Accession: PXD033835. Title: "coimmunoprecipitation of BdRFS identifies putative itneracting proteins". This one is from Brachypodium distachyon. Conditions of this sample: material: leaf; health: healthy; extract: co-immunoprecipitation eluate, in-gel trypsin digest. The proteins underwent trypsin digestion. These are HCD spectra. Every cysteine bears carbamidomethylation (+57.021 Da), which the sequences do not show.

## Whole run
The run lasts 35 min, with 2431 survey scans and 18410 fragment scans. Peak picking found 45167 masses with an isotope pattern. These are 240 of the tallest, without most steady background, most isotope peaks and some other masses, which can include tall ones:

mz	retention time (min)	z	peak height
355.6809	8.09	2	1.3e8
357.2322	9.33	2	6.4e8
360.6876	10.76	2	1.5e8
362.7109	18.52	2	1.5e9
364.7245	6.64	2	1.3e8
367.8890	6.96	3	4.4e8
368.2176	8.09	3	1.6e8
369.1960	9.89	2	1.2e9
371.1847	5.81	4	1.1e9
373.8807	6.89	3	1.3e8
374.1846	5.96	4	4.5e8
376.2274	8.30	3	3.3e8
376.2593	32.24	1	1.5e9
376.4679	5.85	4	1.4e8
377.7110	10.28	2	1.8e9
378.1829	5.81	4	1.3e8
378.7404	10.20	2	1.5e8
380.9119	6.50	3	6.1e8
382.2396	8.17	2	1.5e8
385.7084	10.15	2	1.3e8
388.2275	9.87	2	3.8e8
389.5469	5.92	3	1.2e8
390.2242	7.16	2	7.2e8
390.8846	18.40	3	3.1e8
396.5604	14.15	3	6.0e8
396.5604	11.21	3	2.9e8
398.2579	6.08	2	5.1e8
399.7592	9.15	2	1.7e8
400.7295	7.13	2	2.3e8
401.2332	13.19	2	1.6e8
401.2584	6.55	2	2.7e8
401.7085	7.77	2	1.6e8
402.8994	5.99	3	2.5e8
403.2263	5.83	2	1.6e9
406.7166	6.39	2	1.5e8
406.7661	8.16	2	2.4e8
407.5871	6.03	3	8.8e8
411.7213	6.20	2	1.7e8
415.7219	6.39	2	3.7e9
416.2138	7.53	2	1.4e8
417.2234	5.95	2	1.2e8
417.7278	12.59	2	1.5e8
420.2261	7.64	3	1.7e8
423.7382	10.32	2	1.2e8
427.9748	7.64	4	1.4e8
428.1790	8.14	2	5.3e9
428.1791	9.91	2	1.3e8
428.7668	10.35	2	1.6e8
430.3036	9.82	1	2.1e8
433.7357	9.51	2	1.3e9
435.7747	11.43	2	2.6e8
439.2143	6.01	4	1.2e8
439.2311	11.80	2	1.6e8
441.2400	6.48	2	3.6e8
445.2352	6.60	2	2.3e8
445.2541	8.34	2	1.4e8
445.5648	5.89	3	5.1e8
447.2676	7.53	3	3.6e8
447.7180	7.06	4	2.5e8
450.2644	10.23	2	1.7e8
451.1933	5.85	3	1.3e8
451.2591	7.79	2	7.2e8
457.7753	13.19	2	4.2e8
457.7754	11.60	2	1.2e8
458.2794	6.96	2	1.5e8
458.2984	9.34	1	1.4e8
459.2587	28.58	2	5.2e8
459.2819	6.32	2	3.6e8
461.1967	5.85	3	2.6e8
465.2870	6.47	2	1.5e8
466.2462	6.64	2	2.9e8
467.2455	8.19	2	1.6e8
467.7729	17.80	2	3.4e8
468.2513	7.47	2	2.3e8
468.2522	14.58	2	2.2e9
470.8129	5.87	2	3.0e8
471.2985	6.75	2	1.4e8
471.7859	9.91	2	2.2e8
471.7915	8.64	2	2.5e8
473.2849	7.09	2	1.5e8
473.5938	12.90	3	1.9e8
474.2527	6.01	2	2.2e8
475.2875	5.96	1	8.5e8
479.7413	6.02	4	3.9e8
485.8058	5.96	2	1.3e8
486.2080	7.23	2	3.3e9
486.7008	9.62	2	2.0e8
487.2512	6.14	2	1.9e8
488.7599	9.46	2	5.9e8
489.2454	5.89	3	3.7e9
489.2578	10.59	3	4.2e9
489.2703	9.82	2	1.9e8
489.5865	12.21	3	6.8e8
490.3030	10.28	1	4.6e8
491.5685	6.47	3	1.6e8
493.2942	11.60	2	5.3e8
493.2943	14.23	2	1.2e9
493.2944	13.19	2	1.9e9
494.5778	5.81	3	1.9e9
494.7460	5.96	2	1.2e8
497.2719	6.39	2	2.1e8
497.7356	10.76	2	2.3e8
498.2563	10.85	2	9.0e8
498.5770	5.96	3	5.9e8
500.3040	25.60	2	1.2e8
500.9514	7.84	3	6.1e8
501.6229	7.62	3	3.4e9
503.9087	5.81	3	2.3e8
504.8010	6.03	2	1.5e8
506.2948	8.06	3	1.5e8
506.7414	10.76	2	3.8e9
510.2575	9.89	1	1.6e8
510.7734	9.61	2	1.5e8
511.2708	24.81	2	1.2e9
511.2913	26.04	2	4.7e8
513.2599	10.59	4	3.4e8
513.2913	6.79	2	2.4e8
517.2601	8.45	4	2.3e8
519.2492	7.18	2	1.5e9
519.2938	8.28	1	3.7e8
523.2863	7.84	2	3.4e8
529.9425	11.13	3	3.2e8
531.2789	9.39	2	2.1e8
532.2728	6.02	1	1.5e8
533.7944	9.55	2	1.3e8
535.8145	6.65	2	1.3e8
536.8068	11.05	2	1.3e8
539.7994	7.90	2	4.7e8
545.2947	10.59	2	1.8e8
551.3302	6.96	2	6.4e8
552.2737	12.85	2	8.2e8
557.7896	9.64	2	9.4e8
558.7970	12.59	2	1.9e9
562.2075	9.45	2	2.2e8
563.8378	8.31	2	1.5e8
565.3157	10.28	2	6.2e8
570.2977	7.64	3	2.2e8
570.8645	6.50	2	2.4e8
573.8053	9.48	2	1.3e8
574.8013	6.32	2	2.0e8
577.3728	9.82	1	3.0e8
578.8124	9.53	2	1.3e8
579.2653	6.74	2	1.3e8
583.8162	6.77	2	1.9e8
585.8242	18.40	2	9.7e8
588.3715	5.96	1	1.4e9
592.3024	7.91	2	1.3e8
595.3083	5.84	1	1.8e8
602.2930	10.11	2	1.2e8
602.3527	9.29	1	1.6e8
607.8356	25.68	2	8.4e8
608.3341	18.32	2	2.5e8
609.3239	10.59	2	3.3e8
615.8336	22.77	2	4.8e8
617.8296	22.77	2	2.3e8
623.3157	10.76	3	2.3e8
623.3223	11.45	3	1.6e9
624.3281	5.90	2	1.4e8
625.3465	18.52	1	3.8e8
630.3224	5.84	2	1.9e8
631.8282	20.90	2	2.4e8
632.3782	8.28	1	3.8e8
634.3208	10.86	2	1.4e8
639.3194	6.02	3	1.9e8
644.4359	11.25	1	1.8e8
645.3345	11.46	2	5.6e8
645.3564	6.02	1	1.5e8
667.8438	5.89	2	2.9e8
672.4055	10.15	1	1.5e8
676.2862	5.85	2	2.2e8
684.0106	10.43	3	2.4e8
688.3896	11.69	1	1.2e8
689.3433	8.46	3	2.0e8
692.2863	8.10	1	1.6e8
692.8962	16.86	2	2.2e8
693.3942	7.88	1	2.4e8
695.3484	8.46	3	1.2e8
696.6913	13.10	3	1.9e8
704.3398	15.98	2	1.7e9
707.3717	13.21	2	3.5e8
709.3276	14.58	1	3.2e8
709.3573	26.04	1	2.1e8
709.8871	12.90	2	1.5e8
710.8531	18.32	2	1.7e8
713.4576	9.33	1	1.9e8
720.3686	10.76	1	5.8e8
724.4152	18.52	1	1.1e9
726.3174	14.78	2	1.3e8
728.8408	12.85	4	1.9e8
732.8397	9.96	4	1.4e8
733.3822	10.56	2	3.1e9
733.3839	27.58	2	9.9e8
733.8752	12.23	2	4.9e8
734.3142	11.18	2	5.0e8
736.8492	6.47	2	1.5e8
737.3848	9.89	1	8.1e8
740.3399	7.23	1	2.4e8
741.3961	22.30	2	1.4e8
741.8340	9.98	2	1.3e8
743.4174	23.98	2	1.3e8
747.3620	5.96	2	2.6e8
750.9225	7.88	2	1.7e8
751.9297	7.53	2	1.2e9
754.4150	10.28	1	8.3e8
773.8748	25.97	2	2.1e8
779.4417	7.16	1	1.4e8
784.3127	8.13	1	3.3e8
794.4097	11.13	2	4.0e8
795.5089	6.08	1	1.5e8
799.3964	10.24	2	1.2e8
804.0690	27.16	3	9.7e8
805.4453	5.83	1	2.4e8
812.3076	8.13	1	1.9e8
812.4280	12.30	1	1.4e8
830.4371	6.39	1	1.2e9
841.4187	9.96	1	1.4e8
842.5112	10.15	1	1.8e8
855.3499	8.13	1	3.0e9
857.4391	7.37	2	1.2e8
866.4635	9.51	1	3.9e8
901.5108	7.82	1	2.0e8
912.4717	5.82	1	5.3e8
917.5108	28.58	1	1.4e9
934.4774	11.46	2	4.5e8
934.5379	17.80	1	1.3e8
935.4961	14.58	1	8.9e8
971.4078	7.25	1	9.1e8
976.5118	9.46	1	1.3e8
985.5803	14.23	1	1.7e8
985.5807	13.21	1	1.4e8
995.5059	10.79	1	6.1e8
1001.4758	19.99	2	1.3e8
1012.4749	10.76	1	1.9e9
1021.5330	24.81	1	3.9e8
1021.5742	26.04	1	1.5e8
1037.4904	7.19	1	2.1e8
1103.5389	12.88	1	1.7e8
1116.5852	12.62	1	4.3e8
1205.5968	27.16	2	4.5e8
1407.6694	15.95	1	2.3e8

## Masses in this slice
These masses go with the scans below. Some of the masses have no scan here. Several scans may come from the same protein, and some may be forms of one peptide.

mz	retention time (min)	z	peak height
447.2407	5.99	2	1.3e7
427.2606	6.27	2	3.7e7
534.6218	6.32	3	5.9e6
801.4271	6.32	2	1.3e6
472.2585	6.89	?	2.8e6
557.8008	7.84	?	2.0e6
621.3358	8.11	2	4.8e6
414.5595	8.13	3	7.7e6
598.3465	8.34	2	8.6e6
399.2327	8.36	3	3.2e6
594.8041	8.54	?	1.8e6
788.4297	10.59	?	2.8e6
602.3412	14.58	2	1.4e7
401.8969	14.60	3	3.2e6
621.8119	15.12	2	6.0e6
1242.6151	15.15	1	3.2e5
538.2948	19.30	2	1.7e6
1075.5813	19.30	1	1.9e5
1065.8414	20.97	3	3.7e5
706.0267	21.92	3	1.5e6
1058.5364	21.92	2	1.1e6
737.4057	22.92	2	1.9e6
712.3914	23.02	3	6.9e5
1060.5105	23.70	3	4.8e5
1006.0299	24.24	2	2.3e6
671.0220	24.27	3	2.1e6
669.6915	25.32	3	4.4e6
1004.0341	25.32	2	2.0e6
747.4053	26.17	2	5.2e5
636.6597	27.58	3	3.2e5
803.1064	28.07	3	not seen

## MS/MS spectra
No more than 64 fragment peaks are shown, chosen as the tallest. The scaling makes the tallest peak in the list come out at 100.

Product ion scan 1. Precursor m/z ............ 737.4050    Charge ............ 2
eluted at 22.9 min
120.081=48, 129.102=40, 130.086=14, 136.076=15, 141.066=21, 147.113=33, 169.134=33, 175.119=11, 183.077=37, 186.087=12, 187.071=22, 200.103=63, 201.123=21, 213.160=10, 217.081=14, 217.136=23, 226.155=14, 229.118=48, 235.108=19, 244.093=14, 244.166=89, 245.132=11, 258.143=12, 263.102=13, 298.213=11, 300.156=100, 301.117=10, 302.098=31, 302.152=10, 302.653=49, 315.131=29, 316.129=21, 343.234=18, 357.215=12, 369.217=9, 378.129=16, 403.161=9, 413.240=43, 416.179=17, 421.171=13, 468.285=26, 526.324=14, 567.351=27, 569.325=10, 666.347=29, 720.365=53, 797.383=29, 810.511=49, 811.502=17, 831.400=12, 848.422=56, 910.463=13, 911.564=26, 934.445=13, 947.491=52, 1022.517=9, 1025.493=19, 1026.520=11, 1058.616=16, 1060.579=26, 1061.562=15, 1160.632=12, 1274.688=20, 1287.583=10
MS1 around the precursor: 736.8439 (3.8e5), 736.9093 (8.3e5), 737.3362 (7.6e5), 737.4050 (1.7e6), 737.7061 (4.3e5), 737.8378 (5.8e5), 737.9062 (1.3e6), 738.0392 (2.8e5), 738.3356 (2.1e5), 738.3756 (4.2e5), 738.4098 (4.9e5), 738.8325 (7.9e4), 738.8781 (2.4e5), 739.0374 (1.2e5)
Peak identities:
147.113 → y1 +K
244.166 → y2 +P
343.234 → y3 +V
810.511 → y8
911.564 → y9 +T
1058.616 → y10 +F
1274.688 → y12 +DT
200.103 → b2 +AQ
315.131 → b3 +D
416.179 → b4 +T
129.102 → y1-18
130.086 → y1-17
226.155 → y2-18
183.077 → b2-17
258.143 → int. SAV
357.215 → int. SAVV
468.285 → int. PISAV
567.351 → int. PISAVV
120.081 → imm. F
Proposed sequence: AQDTFTPISAVVPK (prob. 99%)
Probably mixed in: ANDFDLMYEQVK, charge 2, m/z 736.85; its peaks: b2 186.087, b3 301.117, y5 666.347, y6 797.383, y8 1025.493

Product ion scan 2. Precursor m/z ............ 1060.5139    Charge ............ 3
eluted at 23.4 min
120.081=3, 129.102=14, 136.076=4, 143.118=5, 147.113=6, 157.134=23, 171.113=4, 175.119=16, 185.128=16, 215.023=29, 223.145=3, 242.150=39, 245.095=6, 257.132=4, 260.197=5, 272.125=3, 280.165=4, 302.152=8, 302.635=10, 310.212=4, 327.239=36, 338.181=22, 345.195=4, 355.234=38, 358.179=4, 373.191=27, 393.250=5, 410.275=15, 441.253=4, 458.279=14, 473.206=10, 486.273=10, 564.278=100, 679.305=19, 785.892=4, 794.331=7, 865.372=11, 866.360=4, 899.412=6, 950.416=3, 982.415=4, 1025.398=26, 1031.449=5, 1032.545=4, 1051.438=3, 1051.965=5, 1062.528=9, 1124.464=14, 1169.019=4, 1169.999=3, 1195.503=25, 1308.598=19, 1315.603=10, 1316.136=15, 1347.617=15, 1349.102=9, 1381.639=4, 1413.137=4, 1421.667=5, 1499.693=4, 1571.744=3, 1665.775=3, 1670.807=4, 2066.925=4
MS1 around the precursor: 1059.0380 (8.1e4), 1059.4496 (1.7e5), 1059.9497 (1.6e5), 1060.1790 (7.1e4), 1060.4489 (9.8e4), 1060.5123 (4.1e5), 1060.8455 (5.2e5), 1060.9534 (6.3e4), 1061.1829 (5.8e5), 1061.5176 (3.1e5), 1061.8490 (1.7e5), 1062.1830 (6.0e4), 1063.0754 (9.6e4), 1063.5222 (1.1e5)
Peak identities:
175.119 → y1 +R
338.181 → y2 +Y
564.278 → y4 +PE
679.305 → y5 +D
794.331 → y6 +D
865.372 → y7 +A
1025.398 → y8 +C
1124.464 → y9 +V
1195.503 → y10 +A
1308.598 → y11 +I
1421.667 → y12 +I
1347.617 → y23^2
1413.137 → y24^2 +M
185.128 → b2 +AI
242.150 → b3 +G
355.234 → b4 +L
486.273 → b5 +M
157.134 → a2
327.239 → a4
458.279 → a5
143.118 → int. IG-28
171.113 → int. IG
245.095 → int. PM[+15.9949]
302.152 → int. GLM
358.179 → int. PM[+15.9949]I
473.206 → int. PM[+15.9949]ID
136.076 → imm. Y
Proposed sequence: AIGLMPM[+15.9949]IDQGEKDDKIIAVCADDPEYR (prob. 99%)

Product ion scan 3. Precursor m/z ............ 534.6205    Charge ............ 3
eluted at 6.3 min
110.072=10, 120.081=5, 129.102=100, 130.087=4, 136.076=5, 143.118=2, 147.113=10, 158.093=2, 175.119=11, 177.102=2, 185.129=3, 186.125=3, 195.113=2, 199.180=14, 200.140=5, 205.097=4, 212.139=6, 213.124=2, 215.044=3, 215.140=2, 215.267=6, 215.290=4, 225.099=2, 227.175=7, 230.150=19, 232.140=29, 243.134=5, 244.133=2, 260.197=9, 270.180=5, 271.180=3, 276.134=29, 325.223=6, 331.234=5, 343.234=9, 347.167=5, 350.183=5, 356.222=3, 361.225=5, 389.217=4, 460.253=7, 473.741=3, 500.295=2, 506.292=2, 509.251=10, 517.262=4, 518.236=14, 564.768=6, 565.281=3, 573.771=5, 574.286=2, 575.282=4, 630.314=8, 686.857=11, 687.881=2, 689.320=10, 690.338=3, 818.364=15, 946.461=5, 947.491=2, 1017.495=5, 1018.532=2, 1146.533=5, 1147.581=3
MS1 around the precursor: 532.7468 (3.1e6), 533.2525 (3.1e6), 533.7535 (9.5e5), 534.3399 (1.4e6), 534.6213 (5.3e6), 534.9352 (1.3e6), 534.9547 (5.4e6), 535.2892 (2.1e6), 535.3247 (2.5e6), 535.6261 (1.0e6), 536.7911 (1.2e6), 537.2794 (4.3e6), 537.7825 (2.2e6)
Peak identities:
175.119 → y1 +R
232.140 → y2 +G
347.167 → y3 +D
460.253 → y4 +I
575.282 → y5 +D
689.320 → y6 +N
818.364 → y7 +E
946.461 → y8 +K
1017.495 → y9 +A
509.251 → y9^2
1146.533 → y10 +E
573.771 → y10^2
630.314 → y11^2 +I
686.857 → y12^2 +L
230.150 → b2 +TK
343.234 → b3 +L
158.093 → y1-17
564.768 → y10-18^2
212.139 → b2-18
213.124 → b2-17
325.223 → b3-18
Proposed sequence: TKLIEAKENDIDGR (prob. 99%)

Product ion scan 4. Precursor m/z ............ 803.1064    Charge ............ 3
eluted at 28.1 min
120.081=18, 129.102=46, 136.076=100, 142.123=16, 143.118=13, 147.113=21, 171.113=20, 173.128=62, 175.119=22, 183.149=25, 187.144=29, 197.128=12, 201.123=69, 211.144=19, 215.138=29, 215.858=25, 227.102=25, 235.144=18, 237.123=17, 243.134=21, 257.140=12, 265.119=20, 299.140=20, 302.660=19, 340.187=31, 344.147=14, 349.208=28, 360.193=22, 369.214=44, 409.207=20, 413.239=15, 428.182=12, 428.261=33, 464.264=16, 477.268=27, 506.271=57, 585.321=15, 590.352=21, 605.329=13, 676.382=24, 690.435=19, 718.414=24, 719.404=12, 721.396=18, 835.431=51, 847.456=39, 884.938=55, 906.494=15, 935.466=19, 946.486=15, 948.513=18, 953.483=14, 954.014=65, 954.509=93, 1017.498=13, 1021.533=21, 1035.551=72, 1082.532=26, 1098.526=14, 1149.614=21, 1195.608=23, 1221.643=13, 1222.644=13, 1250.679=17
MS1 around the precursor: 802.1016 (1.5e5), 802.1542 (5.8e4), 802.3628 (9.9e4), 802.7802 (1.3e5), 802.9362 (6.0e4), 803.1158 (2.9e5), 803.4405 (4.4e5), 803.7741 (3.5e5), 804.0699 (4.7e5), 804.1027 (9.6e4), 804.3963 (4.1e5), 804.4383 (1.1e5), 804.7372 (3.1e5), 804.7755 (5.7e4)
Peak identities:
147.113 → y1 +K
349.208 → y3 +TT
477.268 → y4 +Q
590.352 → y5 +I
721.396 → y6 +M
835.431 → y7 +N
948.513 → y8 +I
1035.551 → y9 +S
1221.643 → y11 +SV
605.329 → b5
718.414 → b6 +I
847.456 → b7 +E
129.102 → y1-18
1021.533 → b18-17^2
235.144 → a2
340.187 → int. IEP
136.076 → imm. Y
1222.644 → y11 M+1
Proposed sequence: VYKDVIEPLESVSINMIQTTK (prob. 90%)

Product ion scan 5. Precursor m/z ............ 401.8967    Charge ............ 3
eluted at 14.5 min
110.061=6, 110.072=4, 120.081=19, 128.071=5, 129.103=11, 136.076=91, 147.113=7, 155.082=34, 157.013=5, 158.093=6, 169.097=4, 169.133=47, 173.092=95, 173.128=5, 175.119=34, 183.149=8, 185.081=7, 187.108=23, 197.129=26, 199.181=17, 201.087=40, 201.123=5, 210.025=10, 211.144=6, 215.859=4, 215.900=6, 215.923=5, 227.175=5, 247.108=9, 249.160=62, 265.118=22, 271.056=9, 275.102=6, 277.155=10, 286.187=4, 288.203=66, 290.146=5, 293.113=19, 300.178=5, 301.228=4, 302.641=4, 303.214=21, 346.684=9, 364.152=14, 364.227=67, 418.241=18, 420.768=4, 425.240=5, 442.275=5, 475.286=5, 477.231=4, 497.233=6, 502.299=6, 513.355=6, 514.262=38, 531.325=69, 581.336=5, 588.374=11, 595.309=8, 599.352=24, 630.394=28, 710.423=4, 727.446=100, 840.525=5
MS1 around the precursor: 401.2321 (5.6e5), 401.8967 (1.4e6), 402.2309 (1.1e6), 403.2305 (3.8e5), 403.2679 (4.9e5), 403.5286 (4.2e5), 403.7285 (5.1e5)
Peak identities:
147.113 → y1 +K
303.214 → y2 +R
418.241 → y3 +D
531.325 → y4 +I
630.394 → y5 +V
727.446 → y6 +P
364.227 → y6^2
840.525 → y7 +L
420.768 → y7^2
502.299 → y8^2 +Y
201.087 → b2 +AE
364.152 → b3 +Y
477.231 → b4 +L
129.103 → y1-18
286.187 → y2-17
710.423 → y6-17
173.092 → a2
169.133 → int. PV-28
183.149 → int. LP-28
197.129 → int. PV
211.144 → int. LP
249.160 → int. YL-28
265.118 → int. EY-28
275.102 → int. EY-18
277.155 → int. YL
293.113 → int. EY
425.240 → int. PVID
581.336 → int. PVIDR
136.076 → imm. Y
Proposed sequence: AEYLPVIDRK (prob. 99%)

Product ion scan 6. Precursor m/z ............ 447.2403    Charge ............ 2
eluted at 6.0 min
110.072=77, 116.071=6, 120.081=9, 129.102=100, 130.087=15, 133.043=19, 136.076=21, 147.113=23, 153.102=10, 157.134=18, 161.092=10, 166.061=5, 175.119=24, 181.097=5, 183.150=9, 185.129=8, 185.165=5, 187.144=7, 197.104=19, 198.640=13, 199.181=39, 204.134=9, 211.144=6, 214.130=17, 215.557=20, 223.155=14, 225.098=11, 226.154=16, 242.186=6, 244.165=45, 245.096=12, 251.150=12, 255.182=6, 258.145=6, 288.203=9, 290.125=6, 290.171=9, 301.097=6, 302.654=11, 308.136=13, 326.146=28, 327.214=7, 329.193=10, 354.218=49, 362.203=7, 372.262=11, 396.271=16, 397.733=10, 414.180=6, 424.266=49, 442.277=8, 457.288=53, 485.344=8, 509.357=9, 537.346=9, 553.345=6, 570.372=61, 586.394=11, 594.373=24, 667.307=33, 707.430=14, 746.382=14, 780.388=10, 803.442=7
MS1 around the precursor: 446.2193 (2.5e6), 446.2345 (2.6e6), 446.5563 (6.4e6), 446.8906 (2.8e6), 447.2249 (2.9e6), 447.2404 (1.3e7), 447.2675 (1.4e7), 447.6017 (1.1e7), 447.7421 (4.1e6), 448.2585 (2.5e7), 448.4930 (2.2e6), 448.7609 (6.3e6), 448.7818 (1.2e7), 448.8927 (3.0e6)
Peak identities:
147.113 → y1 +K
362.203 → y3 +SQ
667.307 → y6 +SSM
780.388 → y7 +L
129.102 → y1-18
130.087 → y1-17
258.145 → y2-17
199.181 → a2
Proposed sequence: ILSSMSQK (prob. 90%)

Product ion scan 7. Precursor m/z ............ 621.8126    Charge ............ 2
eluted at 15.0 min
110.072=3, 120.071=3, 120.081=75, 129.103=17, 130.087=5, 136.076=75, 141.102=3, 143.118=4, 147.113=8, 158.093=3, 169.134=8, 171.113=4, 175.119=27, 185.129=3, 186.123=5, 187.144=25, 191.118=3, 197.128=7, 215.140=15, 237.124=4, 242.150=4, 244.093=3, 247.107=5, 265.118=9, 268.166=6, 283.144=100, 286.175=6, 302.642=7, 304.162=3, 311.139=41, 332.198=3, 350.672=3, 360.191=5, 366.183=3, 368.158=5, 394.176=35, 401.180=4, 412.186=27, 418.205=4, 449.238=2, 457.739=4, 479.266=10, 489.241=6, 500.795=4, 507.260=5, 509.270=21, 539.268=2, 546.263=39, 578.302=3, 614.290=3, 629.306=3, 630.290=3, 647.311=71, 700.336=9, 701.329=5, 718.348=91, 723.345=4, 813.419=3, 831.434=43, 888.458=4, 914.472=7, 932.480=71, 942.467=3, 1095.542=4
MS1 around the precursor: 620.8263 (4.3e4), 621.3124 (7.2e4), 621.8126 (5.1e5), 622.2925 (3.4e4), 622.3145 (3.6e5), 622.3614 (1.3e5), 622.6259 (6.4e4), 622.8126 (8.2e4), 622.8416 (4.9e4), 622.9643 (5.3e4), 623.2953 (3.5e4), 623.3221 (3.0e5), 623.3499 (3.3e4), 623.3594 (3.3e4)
Peak identities:
175.119 → y1 +R
304.162 → y2 +E
418.205 → y3 +N
489.241 → y4 +A
546.263 → y5 +G
647.311 → y6 +T
718.348 → y7 +A
831.434 → y8 +L
932.480 → y9 +T
1095.542 → y10 +Y
311.139 → b2 +FY
412.186 → b3 +T
158.093 → y1-17
401.180 → y3-17
629.306 → y6-18
630.290 → y6-17
700.336 → y7-18
350.672 → y7-18^2
813.419 → y8-18
914.472 → y9-18
457.739 → y9-18^2
539.268 → y10-18^2
394.176 → b3-18
507.260 → b4-18
578.302 → b5-18
283.144 → a2
185.129 → int. LA
187.144 → int. TL-28
197.128 → int. TL-18
215.140 → int. TL
237.124 → int. YT-28
244.093 → int. NE
247.107 → int. YT-18
265.118 → int. YT
268.166 → int. TLA-18
286.175 → int. TLA
449.238 → int. YTLA
120.081 → imm. F
136.076 → imm. Y
Proposed sequence: FYTLATGANER (prob. 99%)

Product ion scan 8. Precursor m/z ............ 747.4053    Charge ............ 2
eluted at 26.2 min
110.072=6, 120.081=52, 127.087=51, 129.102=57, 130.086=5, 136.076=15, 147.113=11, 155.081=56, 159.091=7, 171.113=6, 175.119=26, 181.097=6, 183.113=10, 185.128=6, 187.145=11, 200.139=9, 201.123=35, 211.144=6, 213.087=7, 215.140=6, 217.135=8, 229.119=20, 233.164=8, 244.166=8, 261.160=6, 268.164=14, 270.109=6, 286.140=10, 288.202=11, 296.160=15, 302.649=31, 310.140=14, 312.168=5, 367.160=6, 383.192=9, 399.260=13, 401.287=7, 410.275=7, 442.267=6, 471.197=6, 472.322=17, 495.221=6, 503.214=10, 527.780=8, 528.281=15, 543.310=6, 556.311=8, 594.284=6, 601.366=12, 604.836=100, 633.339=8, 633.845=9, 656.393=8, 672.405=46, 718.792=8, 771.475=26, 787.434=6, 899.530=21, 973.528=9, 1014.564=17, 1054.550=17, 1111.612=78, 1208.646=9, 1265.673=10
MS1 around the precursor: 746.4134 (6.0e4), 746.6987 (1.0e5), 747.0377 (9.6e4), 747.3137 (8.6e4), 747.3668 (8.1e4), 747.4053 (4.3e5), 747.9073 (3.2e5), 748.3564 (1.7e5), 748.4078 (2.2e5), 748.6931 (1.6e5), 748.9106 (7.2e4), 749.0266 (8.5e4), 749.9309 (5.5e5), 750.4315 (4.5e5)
Peak identities:
175.119 → y1 +R
288.202 → y2 +I
401.287 → y3 +L
472.322 → y4 +A
601.366 → y5 +E
672.405 → y6 +A
771.475 → y7 +V
899.530 → y8 +Q
1014.564 → y9 +D
1111.612 → y10 +P
556.311 → y10^2
1208.646 → y11 +P
604.836 → y11^2
1265.673 → y12 +G
633.339 → y12^2
229.119 → b2 +DL
286.140 → b3 +G
383.192 → b4 +P
201.123 → a2
127.087 → int. GP-28
155.081 → int. GP
171.113 → int. LG
185.128 → int. AL
213.087 → int. PD
268.164 → int. LGP
310.140 → int. PPD
367.160 → int. GPPD
633.845 → y12^2 M+1
Proposed sequence: DLGPPDQVAEALIR (prob. 99%)

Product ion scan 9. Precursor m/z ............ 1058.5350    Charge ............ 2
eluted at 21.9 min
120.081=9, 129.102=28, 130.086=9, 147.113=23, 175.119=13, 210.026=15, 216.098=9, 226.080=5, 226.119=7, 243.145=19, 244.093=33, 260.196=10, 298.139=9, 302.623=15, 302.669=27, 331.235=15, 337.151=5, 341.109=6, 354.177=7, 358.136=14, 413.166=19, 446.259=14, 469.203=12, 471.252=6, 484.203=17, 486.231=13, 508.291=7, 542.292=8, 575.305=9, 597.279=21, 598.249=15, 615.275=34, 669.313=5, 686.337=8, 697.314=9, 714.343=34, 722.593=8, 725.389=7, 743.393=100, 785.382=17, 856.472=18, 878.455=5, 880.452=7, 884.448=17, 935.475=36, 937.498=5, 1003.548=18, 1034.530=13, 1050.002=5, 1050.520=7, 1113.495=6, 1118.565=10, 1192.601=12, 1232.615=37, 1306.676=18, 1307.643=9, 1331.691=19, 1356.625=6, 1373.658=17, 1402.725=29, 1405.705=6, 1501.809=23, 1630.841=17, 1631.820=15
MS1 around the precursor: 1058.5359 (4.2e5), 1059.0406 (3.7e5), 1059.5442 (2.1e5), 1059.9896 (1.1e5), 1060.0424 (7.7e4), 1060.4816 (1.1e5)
Peak identities:
147.113 → y1 +K
260.196 → y2 +I
331.235 → y3 +A
446.259 → y4 +D
575.305 → y5 +E
743.393 → y7 +PA
856.472 → y8 +L
1003.548 → y9 +F
1118.565 → y10 +D
1232.615 → y11 +N
1331.691 → y12 +V
1402.725 → y13 +A
1501.809 → y14 +V
1630.841 → y15 +E
244.093 → b2 +NE
358.136 → b3 +N
486.231 → b4 +K
615.275 → b5 +E
714.343 → b6 +V
785.382 → b7 +A
884.448 → b8 +V
1373.658 → b12
129.102 → y1-18
130.086 → y1-17
725.389 → y7-18
226.080 → b2-18
341.109 → b3-17
469.203 → b4-17
598.249 → b5-17
697.314 → b6-17
1356.625 → b12-17
216.098 → a2
1050.002 → parent-17^2
243.145 → int. NK
298.139 → int. PAE
413.166 → int. PAED
484.203 → int. PAEDA
120.081 → imm. F
Proposed sequence: NENKEVAVNDFLPAEDAIK (prob. 99%)

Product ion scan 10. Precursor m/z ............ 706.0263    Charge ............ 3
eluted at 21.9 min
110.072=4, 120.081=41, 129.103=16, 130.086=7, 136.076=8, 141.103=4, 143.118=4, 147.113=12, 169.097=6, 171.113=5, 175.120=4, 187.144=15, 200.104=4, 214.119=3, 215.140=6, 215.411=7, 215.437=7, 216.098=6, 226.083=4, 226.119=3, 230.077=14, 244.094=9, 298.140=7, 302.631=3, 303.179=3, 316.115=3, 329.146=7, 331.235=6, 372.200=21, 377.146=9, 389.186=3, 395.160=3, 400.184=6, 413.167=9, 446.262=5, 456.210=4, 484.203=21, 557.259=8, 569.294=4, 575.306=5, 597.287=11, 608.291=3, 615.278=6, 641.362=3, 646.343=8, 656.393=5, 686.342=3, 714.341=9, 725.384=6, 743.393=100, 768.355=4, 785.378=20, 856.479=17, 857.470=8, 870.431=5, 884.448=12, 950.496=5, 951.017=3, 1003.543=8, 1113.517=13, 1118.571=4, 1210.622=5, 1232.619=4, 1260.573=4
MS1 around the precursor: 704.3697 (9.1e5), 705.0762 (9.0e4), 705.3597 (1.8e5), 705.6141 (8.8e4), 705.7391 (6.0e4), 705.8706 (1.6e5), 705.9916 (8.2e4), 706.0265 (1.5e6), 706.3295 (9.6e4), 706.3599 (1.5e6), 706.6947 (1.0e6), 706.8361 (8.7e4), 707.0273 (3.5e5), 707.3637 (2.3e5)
The same neutral mass as scan 9, in a different charge state and at about the same time. Shared peaks include that scan's y3, y4, y5, y7, y8, y9, y10 and y11.
Peak identities:
147.113 → y1 +K
331.235 → y3 +AI
446.262 → y4 +D
575.306 → y5 +E
646.343 → y6 +A
743.393 → y7 +P
372.200 → y7^2
856.479 → y8 +L
1003.543 → y9 +F
1118.571 → y10 +D
1232.619 → y11 +N
244.094 → b2 +NE
615.278 → b5 +NKE
714.341 → b6 +V
785.378 → b7 +A
884.448 → b8 +V
1113.517 → b10 +ND
557.259 → b10^2
1260.573 → b11 +F
129.103 → y1-18
130.086 → y1-17
725.384 → y7-18
608.291 → y11-17^2
226.083 → b2-18
768.355 → b7-17
216.098 → a2
141.103 → int. PA-28
143.118 → int. VA-28
169.097 → int. PA
171.113 → int. VA
214.119 → int. VN
230.077 → int. ND
298.140 → int. PAE
316.115 → int. AED
329.146 → int. VND
377.146 → int. NDF
400.184 → int. AVND
413.167 → int. PAED
484.203 → int. PAEDA
597.287 → int. PAEDAI
120.081 → imm. F
Proposed sequence: NENKEVAVNDFLPAEDAIK (prob. 99%)

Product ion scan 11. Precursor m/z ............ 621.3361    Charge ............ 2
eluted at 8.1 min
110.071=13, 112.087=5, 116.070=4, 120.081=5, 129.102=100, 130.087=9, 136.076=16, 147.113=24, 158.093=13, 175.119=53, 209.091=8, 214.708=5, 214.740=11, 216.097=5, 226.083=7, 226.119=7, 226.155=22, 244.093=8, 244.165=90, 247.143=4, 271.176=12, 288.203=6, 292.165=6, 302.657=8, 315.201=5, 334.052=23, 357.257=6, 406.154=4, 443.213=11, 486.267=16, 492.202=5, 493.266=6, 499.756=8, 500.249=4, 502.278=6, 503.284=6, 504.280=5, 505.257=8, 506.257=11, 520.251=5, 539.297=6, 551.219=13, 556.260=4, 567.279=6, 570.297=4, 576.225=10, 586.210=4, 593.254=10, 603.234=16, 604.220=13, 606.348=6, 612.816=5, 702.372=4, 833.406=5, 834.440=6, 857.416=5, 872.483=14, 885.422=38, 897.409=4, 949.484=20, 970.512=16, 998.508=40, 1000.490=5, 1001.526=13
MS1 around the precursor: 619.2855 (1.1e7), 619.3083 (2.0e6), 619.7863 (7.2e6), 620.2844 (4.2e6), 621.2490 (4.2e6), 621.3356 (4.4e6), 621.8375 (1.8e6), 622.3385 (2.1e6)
Peak identities:
147.113 → y1 +K
244.165 → y2 +P
556.260 → b4
885.422 → b7 +ISE
443.213 → b7^2
998.508 → b8 +L
499.756 → b8^2
129.102 → y1-18
130.087 → y1-17
226.155 → y2-18
970.512 → a8
612.816 → parent-17^2
110.071 → imm. H
112.087 → imm. R-17
120.081 → imm. F
Proposed sequence: HFRDISELPK (prob. 90%)

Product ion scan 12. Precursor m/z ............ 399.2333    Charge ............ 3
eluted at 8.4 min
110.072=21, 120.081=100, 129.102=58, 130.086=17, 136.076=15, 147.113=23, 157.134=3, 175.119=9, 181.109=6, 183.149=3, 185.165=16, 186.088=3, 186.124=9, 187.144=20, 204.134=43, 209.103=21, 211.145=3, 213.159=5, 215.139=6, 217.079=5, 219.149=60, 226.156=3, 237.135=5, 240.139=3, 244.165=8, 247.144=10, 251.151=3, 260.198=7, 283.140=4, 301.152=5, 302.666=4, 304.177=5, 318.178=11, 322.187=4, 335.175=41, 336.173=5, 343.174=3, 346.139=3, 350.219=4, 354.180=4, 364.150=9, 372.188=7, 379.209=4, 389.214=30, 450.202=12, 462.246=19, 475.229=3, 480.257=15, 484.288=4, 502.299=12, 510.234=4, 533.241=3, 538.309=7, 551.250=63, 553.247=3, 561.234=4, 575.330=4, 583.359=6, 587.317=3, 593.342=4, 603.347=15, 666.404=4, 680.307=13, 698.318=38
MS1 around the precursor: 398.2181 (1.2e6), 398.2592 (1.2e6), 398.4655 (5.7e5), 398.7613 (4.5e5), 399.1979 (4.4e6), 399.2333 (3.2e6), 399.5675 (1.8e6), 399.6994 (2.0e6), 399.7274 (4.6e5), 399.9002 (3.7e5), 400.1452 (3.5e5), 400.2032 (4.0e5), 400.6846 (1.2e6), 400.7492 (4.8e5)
Peak identities:
147.113 → y1 +K
204.134 → y2 +G
318.178 → y3 +N
389.214 → y4 +A
502.299 → y5 +I
603.347 → y6 +T
209.103 → b2 +HA
322.187 → b3 +L
379.209 → b4 +G
480.257 → b5 +T
593.342 → b6 +I
129.102 → y1-18
130.086 → y1-17
186.124 → y2-18
301.152 → y3-17
372.188 → y4-17
304.177 → b3-18
462.246 → b5-18
575.330 → b6-18
181.109 → a2
110.072 → imm. H
Proposed sequence: HALGTITIANGK (prob. 99%)

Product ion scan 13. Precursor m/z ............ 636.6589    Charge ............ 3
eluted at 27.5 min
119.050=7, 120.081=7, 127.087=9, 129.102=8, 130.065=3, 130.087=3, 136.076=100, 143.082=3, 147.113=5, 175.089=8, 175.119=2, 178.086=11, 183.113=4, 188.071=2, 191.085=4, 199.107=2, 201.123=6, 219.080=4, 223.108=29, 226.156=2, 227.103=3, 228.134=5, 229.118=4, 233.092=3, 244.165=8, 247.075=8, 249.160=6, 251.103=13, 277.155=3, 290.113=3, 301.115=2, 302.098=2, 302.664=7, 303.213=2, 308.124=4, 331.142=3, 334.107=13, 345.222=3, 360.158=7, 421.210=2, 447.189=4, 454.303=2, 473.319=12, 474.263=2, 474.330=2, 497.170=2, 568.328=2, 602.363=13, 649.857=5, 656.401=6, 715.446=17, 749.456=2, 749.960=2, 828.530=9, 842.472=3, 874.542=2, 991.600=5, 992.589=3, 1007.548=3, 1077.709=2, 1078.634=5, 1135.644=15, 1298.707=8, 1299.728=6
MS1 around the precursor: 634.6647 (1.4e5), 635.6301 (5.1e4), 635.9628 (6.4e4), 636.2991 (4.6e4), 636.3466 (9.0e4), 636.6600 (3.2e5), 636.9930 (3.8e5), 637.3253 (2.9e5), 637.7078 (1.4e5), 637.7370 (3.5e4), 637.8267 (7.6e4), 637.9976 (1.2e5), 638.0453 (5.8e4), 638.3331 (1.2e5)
Peak identities:
147.113 → y1 +K
303.213 → y2 +R
473.319 → y4 +GL
602.363 → y5 +E
715.446 → y6 +I
828.530 → y7 +I
991.600 → y8 +Y
1078.634 → y9 +S
1135.644 → y10 +G
568.328 → y10^2
1298.707 → y11 +Y
649.857 → y11^2
251.103 → b2 +YS
497.170 → b4 +MD
129.102 → y1-18
130.087 → y1-17
233.092 → b2-18
223.108 → a2
191.085 → int. SM-28
201.123 → int. DL-28
219.080 → int. SM
229.118 → int. DL
247.075 → int. MD
249.160 → int. LY-28
277.155 → int. LY
290.113 → int. YGS-18
308.124 → int. YGS
334.107 → int. SMD
360.158 → int. MDL
421.210 → int. LYGS
447.189 → int. SMDL
136.076 → imm. Y
Proposed sequence: YSMDLYGSYIIEGLRK (prob. 99%)

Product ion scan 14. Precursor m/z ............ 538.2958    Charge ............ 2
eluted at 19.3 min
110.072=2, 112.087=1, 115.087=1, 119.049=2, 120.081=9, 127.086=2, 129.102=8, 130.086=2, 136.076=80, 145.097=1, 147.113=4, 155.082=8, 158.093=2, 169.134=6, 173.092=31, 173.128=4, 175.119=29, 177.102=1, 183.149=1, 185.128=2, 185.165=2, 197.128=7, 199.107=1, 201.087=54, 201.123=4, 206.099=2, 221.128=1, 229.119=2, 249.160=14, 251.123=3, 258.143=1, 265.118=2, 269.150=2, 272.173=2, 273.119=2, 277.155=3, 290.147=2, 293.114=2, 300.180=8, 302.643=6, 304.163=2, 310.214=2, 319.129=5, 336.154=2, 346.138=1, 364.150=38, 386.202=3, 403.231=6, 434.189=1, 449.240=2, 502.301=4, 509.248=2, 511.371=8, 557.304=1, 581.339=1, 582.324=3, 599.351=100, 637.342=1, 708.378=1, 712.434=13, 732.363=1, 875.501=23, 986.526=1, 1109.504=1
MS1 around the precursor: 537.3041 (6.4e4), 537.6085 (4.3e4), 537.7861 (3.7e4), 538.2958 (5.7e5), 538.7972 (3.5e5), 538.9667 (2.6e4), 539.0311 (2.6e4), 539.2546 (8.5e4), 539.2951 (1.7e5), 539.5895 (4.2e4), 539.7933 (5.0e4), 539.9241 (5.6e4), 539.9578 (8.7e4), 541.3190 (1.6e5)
Compared with scan 5, this peptide measures about 128.09 Da lighter. The peaks in common include scan 5's b2 and b3. Shifted by that mass: that scan's y2 to 175.119 (y1 here), y3 to 290.147 (y2 here), y4 to 403.231 (y3 here), y5 to 502.301 (y4 here), y6 to 599.351 (y5 here).
Peak identities:
175.119 → y1 +R
290.147 → y2 +D
403.231 → y3 +I
502.301 → y4 +V
599.351 → y5 +P
300.180 → y5^2
712.434 → y6 +L
875.501 → y7 +Y
201.087 → b2 +AE
364.150 → b3 +Y
158.093 → y1-17
273.119 → y2-17
386.202 → y3-17
581.339 → y5-18
582.324 → y5-17
986.526 → y8-18
346.138 → b3-18
173.092 → a2
336.154 → a3
169.134 → int. PV-28
197.128 → int. PV
201.123 → int. ID-28
229.119 → int. ID
249.160 → int. YL-28
265.118 → int. EY-28
277.155 → int. YL
293.114 → int. EY
310.214 → int. LPV
112.087 → imm. R-17
136.076 → imm. Y
Proposed sequence: AEYLPVIDR (prob. 99%)

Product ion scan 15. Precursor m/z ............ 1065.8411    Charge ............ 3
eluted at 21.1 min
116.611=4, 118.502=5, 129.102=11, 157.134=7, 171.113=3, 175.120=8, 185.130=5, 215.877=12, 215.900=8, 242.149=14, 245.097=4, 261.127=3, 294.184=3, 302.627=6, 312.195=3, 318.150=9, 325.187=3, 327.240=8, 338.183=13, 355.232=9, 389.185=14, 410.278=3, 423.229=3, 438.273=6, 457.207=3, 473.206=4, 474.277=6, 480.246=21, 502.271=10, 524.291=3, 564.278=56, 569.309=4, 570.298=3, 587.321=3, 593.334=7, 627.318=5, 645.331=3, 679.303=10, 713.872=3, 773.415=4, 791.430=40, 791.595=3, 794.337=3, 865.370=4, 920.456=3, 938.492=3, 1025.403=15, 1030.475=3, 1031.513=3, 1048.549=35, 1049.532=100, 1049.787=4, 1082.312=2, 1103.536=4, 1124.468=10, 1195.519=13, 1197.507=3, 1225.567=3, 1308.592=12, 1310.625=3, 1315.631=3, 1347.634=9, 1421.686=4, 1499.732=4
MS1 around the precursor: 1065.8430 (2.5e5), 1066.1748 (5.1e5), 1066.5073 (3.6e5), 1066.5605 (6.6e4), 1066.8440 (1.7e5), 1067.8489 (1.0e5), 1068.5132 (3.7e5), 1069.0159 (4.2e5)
Against scan 2, this peptide measures about 15.98 Da heavier. The peaks in common include scan 2's y6, y7, y8, y9, y10, y11, y12 and y23^2.
Peak identities:
175.120 → y1 +R
338.183 → y2 +Y
564.278 → y4 +PE
679.303 → y5 +D
794.337 → y6 +D
865.370 → y7 +A
1025.403 → y8 +C
1124.468 → y9 +V
1195.519 → y10 +A
1308.592 → y11 +I
1421.686 → y12 +I
1225.567 → y21^2
1347.634 → y23^2 +PM[+15.9949]
185.130 → b2 +AI
242.149 → b3 +G
355.232 → b4 +L
502.271 → b5 +M[+15.9949]
1315.631 → y23-64^2
438.273 → b5-64
157.134 → a2
327.240 → a4
474.277 → a5
318.150 → int. GLM[+15.9949]
473.206 → int. PM[+15.9949]ID
Proposed sequence: AIGLM[+15.9949]PM[+15.9949]IDQGEKDDKIIAVCADDPEYR (prob. 99%)

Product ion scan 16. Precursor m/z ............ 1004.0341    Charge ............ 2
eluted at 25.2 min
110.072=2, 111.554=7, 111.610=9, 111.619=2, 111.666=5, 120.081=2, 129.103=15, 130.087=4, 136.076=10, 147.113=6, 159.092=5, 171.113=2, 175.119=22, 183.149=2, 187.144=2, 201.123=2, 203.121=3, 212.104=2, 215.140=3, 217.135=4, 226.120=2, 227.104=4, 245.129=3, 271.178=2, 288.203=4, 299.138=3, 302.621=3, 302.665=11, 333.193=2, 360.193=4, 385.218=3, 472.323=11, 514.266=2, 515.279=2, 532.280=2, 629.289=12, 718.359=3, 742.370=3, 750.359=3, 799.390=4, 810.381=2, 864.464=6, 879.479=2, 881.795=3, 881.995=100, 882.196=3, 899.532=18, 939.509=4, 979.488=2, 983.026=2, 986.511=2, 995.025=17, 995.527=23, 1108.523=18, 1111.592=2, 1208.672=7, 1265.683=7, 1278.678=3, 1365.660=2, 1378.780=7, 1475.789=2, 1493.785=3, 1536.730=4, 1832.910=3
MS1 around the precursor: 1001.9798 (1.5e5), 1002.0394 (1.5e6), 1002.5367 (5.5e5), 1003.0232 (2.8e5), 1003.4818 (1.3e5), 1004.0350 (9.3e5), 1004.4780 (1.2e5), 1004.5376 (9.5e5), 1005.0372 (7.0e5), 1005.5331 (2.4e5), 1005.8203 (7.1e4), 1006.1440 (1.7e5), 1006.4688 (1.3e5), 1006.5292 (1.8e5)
Against scan 8, this peptide measures about 513.26 Da heavier. The peaks in common include scan 8's y1, y2, y4, y8, y10, y11 and y12. Moved by the same mass: scan 8's b2 to 742.370 (b6 here), b3 to 799.390 (b7 here).
Peak identities:
175.119 → y1 +R
288.203 → y2 +I
472.323 → y4 +AL
899.532 → y8
1111.592 → y10 +PD
1208.672 → y11 +P
1265.683 → y12 +G
1378.780 → y13 +L
1493.785 → y14 +D
881.995 → y16^2 +IR
939.509 → y17^2 +D
514.266 → b4
629.289 → b5 +D
742.370 → b6 +L
799.390 → b7 +G
1108.523 → b10 +PPD
1832.910 → b17
271.178 → y2-17
1475.789 → y14-18
995.025 → parent-18^2
995.527 → parent-17^2
171.113 → int. LG
385.218 → int. DIR
Proposed sequence: EDIRDLGPPDQVAEALIR (prob. 99%)

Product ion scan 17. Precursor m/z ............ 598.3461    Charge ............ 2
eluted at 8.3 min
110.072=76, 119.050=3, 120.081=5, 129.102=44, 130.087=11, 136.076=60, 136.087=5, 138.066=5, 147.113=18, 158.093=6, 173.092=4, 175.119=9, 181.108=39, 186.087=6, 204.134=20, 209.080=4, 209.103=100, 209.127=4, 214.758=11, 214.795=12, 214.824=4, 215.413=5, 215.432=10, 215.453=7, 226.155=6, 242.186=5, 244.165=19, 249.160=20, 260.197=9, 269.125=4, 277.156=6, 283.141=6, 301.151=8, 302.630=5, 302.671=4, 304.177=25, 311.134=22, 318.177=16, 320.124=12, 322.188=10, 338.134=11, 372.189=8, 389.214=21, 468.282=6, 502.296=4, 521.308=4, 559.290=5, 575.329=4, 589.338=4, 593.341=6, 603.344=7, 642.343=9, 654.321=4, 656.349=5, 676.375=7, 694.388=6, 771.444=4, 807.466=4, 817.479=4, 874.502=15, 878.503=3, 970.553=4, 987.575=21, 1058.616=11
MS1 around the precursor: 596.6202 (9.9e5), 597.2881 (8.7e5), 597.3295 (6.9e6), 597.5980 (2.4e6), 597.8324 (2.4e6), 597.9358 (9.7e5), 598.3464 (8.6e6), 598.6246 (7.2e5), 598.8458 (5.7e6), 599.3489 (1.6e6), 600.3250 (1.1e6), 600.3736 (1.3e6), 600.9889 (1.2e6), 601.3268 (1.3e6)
Same neutral mass as scan 12, at another charge and at about the same time. Shared peaks include scan 12's b3, b6, y1, y2, y3, y4, y5 and y6.
Peak identities:
147.113 → y1 +K
204.134 → y2 +G
318.177 → y3 +N
389.214 → y4 +A
502.296 → y5 +I
603.344 → y6 +T
817.479 → y8 +TI
874.502 → y9 +G
987.575 → y10 +L
1058.616 → y11 +A
209.103 → b2 +HA
322.188 → b3 +L
593.341 → b6 +GTI
694.388 → b7 +T
807.466 → b8 +I
878.503 → b9 +A
129.102 → y1-18
130.087 → y1-17
301.151 → y3-17
372.189 → y4-17
970.553 → y10-17
304.177 → b3-18
575.329 → b6-18
676.375 → b7-18
181.108 → a2
589.338 → parent-18^2
158.093 → int. AN-28
186.087 → int. AN
110.072 → imm. H
Proposed sequence: HALGTITIANGK (prob. 99%)

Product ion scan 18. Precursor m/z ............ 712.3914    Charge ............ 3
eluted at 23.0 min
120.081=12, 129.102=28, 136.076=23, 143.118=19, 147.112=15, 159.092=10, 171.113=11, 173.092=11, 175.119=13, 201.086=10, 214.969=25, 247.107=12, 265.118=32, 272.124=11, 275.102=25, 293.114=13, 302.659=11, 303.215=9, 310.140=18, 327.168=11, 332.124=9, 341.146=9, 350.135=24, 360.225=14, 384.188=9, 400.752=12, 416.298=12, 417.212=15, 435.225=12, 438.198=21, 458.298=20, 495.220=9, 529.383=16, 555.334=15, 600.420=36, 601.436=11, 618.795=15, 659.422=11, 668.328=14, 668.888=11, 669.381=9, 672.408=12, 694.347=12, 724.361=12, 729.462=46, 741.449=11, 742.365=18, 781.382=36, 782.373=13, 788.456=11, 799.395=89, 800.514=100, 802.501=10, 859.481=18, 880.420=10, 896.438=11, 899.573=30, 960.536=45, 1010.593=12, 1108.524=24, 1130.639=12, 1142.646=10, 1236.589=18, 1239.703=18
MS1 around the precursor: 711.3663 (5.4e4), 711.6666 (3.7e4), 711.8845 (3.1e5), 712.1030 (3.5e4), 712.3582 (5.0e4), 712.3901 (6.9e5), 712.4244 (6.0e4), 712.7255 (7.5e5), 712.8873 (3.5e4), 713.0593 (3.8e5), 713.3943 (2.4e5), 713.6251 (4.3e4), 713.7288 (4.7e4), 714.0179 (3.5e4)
Compared with scan 16, the neutral mass is about 128.10 Da heavier. Shared peaks include scan 16's b6, b7 and b10. Moved by the same mass: that scan's y1 to 303.215 (y2 here), y2 to 416.298 (y3 here), y4 to 600.420 (y5 here), y10 to 1239.703 (y11 here).
Peak identities:
147.112 → y1 +K
303.215 → y2 +R
416.298 → y3 +I
529.383 → y4 +L
600.420 → y5 +A
729.462 → y6 +E
400.752 → y7^2 +A
899.573 → y8 +V
1142.646 → y10 +DQ
1239.703 → y11 +P
668.888 → y12^2 +P
742.365 → b6
799.395 → b7 +G
896.438 → b8 +P
1108.524 → b10 +PD
1236.589 → b11 +Q
618.795 → b11^2
668.328 → b12^2 +V
129.102 → y1-18
1010.593 → y9-17
724.361 → b6-18
781.382 → b7-18
782.373 → b7-17
143.118 → int. LG-28
171.113 → int. LG
173.092 → int. AE-28
201.086 → int. AE
272.124 → int. AEA
310.140 → int. PPD
341.146 → int. PDQ
438.198 → int. PPDQ
Proposed sequence: EDIRDLGPPDQVAEALIRK (prob. 99%)
Probably mixed in: EYGITAESVIAAAK, charge 2, m/z 711.88; its peaks: b2 293.114, b3 350.135, y4 360.225, y8 788.456, y10 960.536, y12 1130.639

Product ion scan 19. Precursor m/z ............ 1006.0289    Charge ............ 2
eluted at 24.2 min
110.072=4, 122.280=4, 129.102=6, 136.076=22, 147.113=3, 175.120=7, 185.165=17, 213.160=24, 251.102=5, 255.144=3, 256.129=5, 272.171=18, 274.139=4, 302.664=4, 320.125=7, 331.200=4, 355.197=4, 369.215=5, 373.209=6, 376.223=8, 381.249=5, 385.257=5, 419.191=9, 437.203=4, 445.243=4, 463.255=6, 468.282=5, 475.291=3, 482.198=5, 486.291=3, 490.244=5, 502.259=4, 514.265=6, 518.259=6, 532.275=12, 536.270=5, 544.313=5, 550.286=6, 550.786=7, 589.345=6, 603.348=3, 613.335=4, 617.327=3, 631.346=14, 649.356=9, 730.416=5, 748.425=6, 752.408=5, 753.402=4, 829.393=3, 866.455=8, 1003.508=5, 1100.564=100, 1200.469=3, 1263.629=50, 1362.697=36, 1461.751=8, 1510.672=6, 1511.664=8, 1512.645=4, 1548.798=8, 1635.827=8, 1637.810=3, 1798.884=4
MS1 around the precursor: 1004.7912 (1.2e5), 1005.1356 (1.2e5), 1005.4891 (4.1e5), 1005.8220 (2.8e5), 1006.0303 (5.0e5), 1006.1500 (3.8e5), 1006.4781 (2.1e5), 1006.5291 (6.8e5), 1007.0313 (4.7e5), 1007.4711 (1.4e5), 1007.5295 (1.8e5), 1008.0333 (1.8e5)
Peak identities:
175.120 → y1 +R
272.171 → y2 +P
385.257 → y3 +I
589.345 → y5 +GF
752.408 → y6 +Y
866.455 → y7 +N
1003.508 → y8 +H
502.259 → y8^2
1100.564 → y9 +P
550.786 → y9^2
1263.629 → y10 +Y
1362.697 → y11 +V
1461.751 → y12 +V
1548.798 → y13 +S
1635.827 → y14 +S
1798.884 → y15 +Y
213.160 → b2 +VL
376.223 → b3 +Y
463.255 → b4 +S
550.286 → b5 +S
649.356 → b6 +V
748.425 → b7 +V
255.144 → y2-17
445.243 → b4-18
532.275 → b5-18
631.346 → b6-18
730.416 → b7-18
185.165 → a2
251.102 → int. YS
256.129 → int. SSV-18
274.139 → int. SSV
373.209 → int. SSVV
437.203 → int. YSSV
110.072 → imm. H
136.076 → imm. Y
Proposed sequence: VLYSSVVYPHNYGFIPR (prob. 99%)

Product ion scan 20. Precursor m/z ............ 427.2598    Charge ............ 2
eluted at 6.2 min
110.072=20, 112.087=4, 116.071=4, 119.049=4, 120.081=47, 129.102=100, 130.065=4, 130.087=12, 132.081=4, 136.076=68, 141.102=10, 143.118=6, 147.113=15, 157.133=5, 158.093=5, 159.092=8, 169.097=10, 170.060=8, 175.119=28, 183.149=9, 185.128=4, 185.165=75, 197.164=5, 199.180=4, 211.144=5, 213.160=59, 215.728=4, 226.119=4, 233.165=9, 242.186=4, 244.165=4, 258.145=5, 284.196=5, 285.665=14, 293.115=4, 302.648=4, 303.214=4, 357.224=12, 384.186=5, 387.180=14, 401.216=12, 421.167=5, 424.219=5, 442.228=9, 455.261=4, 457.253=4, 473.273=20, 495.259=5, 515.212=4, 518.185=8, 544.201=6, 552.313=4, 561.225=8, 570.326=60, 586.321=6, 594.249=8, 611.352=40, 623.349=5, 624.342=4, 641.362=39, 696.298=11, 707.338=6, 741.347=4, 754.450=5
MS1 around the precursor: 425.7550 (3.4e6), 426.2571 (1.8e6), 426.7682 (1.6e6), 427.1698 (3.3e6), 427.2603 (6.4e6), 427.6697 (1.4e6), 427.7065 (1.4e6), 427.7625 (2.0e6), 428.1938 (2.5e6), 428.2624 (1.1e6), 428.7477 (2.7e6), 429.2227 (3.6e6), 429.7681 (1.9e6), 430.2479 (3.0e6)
Peak identities:
147.113 → y1 +K
473.273 → y4 +PTQ
570.326 → y5 +P
285.665 → y5^2
641.362 → y6 +A
754.450 → y7 +L
213.160 → b2 +VL
284.196 → b3 +A
129.102 → y1-18
130.087 → y1-17
258.145 → y2-17
455.261 → y4-18
552.313 → y5-18
623.349 → y6-18
624.342 → y6-17
185.165 → a2
424.219 → int. PPTQ
Proposed sequence: VLAPPTQK (prob. 99%)

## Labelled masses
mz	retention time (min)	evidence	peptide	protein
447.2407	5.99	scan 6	ILSSMSQK	Soluble inorganic pyrophosphatase (I1ID04)
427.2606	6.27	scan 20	VLAPPTQK	PsbP C-terminal domain-containing protein (A0A0Q3SFS4)
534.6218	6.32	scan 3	TKLIEAKENDIDGR	PsbP C-terminal domain-containing protein (A0A0Q3SFS4)
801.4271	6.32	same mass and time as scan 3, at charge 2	TKLIEAKENDIDGR	PsbP C-terminal domain-containing protein (A0A0Q3SFS4)
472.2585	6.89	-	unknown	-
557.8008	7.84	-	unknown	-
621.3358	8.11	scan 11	HFRDISELPK	Soluble inorganic pyrophosphatase (I1ID04)
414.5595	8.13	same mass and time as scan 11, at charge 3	HFRDISELPK	Soluble inorganic pyrophosphatase (I1ID04)
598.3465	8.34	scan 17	HALGTITIANGK	PsbP C-terminal domain-containing protein (A0A0Q3SFS4)
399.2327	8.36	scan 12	HALGTITIANGK	PsbP C-terminal domain-containing protein (A0A0Q3SFS4)
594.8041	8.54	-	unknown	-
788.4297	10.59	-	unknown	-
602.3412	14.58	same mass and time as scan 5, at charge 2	AEYLPVIDRK	PsbP C-terminal domain-containing protein (A0A0Q3SFS4)
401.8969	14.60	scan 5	AEYLPVIDRK	PsbP C-terminal domain-containing protein (A0A0Q3SFS4)
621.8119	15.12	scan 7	FYTLATGANER	PsbP C-terminal domain-containing protein (A0A0Q3SFS4)
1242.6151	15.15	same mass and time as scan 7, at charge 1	FYTLATGANER	PsbP C-terminal domain-containing protein (A0A0Q3SFS4)
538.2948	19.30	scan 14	AEYLPVIDR	PsbP C-terminal domain-containing protein (A0A0Q3SFS4)
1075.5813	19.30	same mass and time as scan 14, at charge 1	AEYLPVIDR	PsbP C-terminal domain-containing protein (A0A0Q3SFS4)
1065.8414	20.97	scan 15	AIGLM[+15.9949]PM[+15.9949]IDQGEKDDKIIAVCADDPEYR	Soluble inorganic pyrophosphatase (I1ID04)
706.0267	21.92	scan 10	NENKEVAVNDFLPAEDAIK	Soluble inorganic pyrophosphatase (I1ID04)
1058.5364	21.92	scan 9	NENKEVAVNDFLPAEDAIK	Soluble inorganic pyrophosphatase (I1ID04)
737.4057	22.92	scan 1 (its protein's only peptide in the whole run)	AQDTFTPISAVVPK	Fumarylacetoacetase-like C-terminal domain-containing protein (I1GLC4) (rests on one peptide)
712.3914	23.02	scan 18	EDIRDLGPPDQVAEALIRK	PsbP C-terminal domain-containing protein (A0A0Q3SFS4)
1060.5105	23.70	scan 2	AIGLMPM[+15.9949]IDQGEKDDKIIAVCADDPEYR	Soluble inorganic pyrophosphatase (I1ID04)
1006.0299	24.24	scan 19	VLYSSVVYPHNYGFIPR	Soluble inorganic pyrophosphatase (I1ID04)
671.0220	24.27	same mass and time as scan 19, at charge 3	VLYSSVVYPHNYGFIPR	Soluble inorganic pyrophosphatase (I1ID04)
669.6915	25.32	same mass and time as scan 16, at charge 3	EDIRDLGPPDQVAEALIR	PsbP C-terminal domain-containing protein (A0A0Q3SFS4)
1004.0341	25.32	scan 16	EDIRDLGPPDQVAEALIR	PsbP C-terminal domain-containing protein (A0A0Q3SFS4)
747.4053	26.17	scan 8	DLGPPDQVAEALIR	PsbP C-terminal domain-containing protein (A0A0Q3SFS4)
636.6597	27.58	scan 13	YSMDLYGSYIIEGLRK	Soluble inorganic pyrophosphatase (I1ID04)
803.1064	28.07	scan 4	VYKDVIEPLESVSINMIQTTK	PsbP C-terminal domain-containing protein (A0A0Q3SFS4)

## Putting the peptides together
- Scans 2, 6, 9, 10, 11, 13, 15 and 19: 6 peptides of Soluble inorganic pyrophosphatase (LOC100821009, I1ID04). These scans cover residues 23-30, 78-94, 123-160, 176-194 and 198-213 of its 213 residues.
- Scans 3, 4, 5, 7, 8, 12, 14, 16, 17, 18 and 20: 10 peptides of PsbP C-terminal domain-containing protein (LOC100840391, A0A0Q3SFS4). These scans cover residues 141-150, 172-233 and 250-272 of its 294 residues.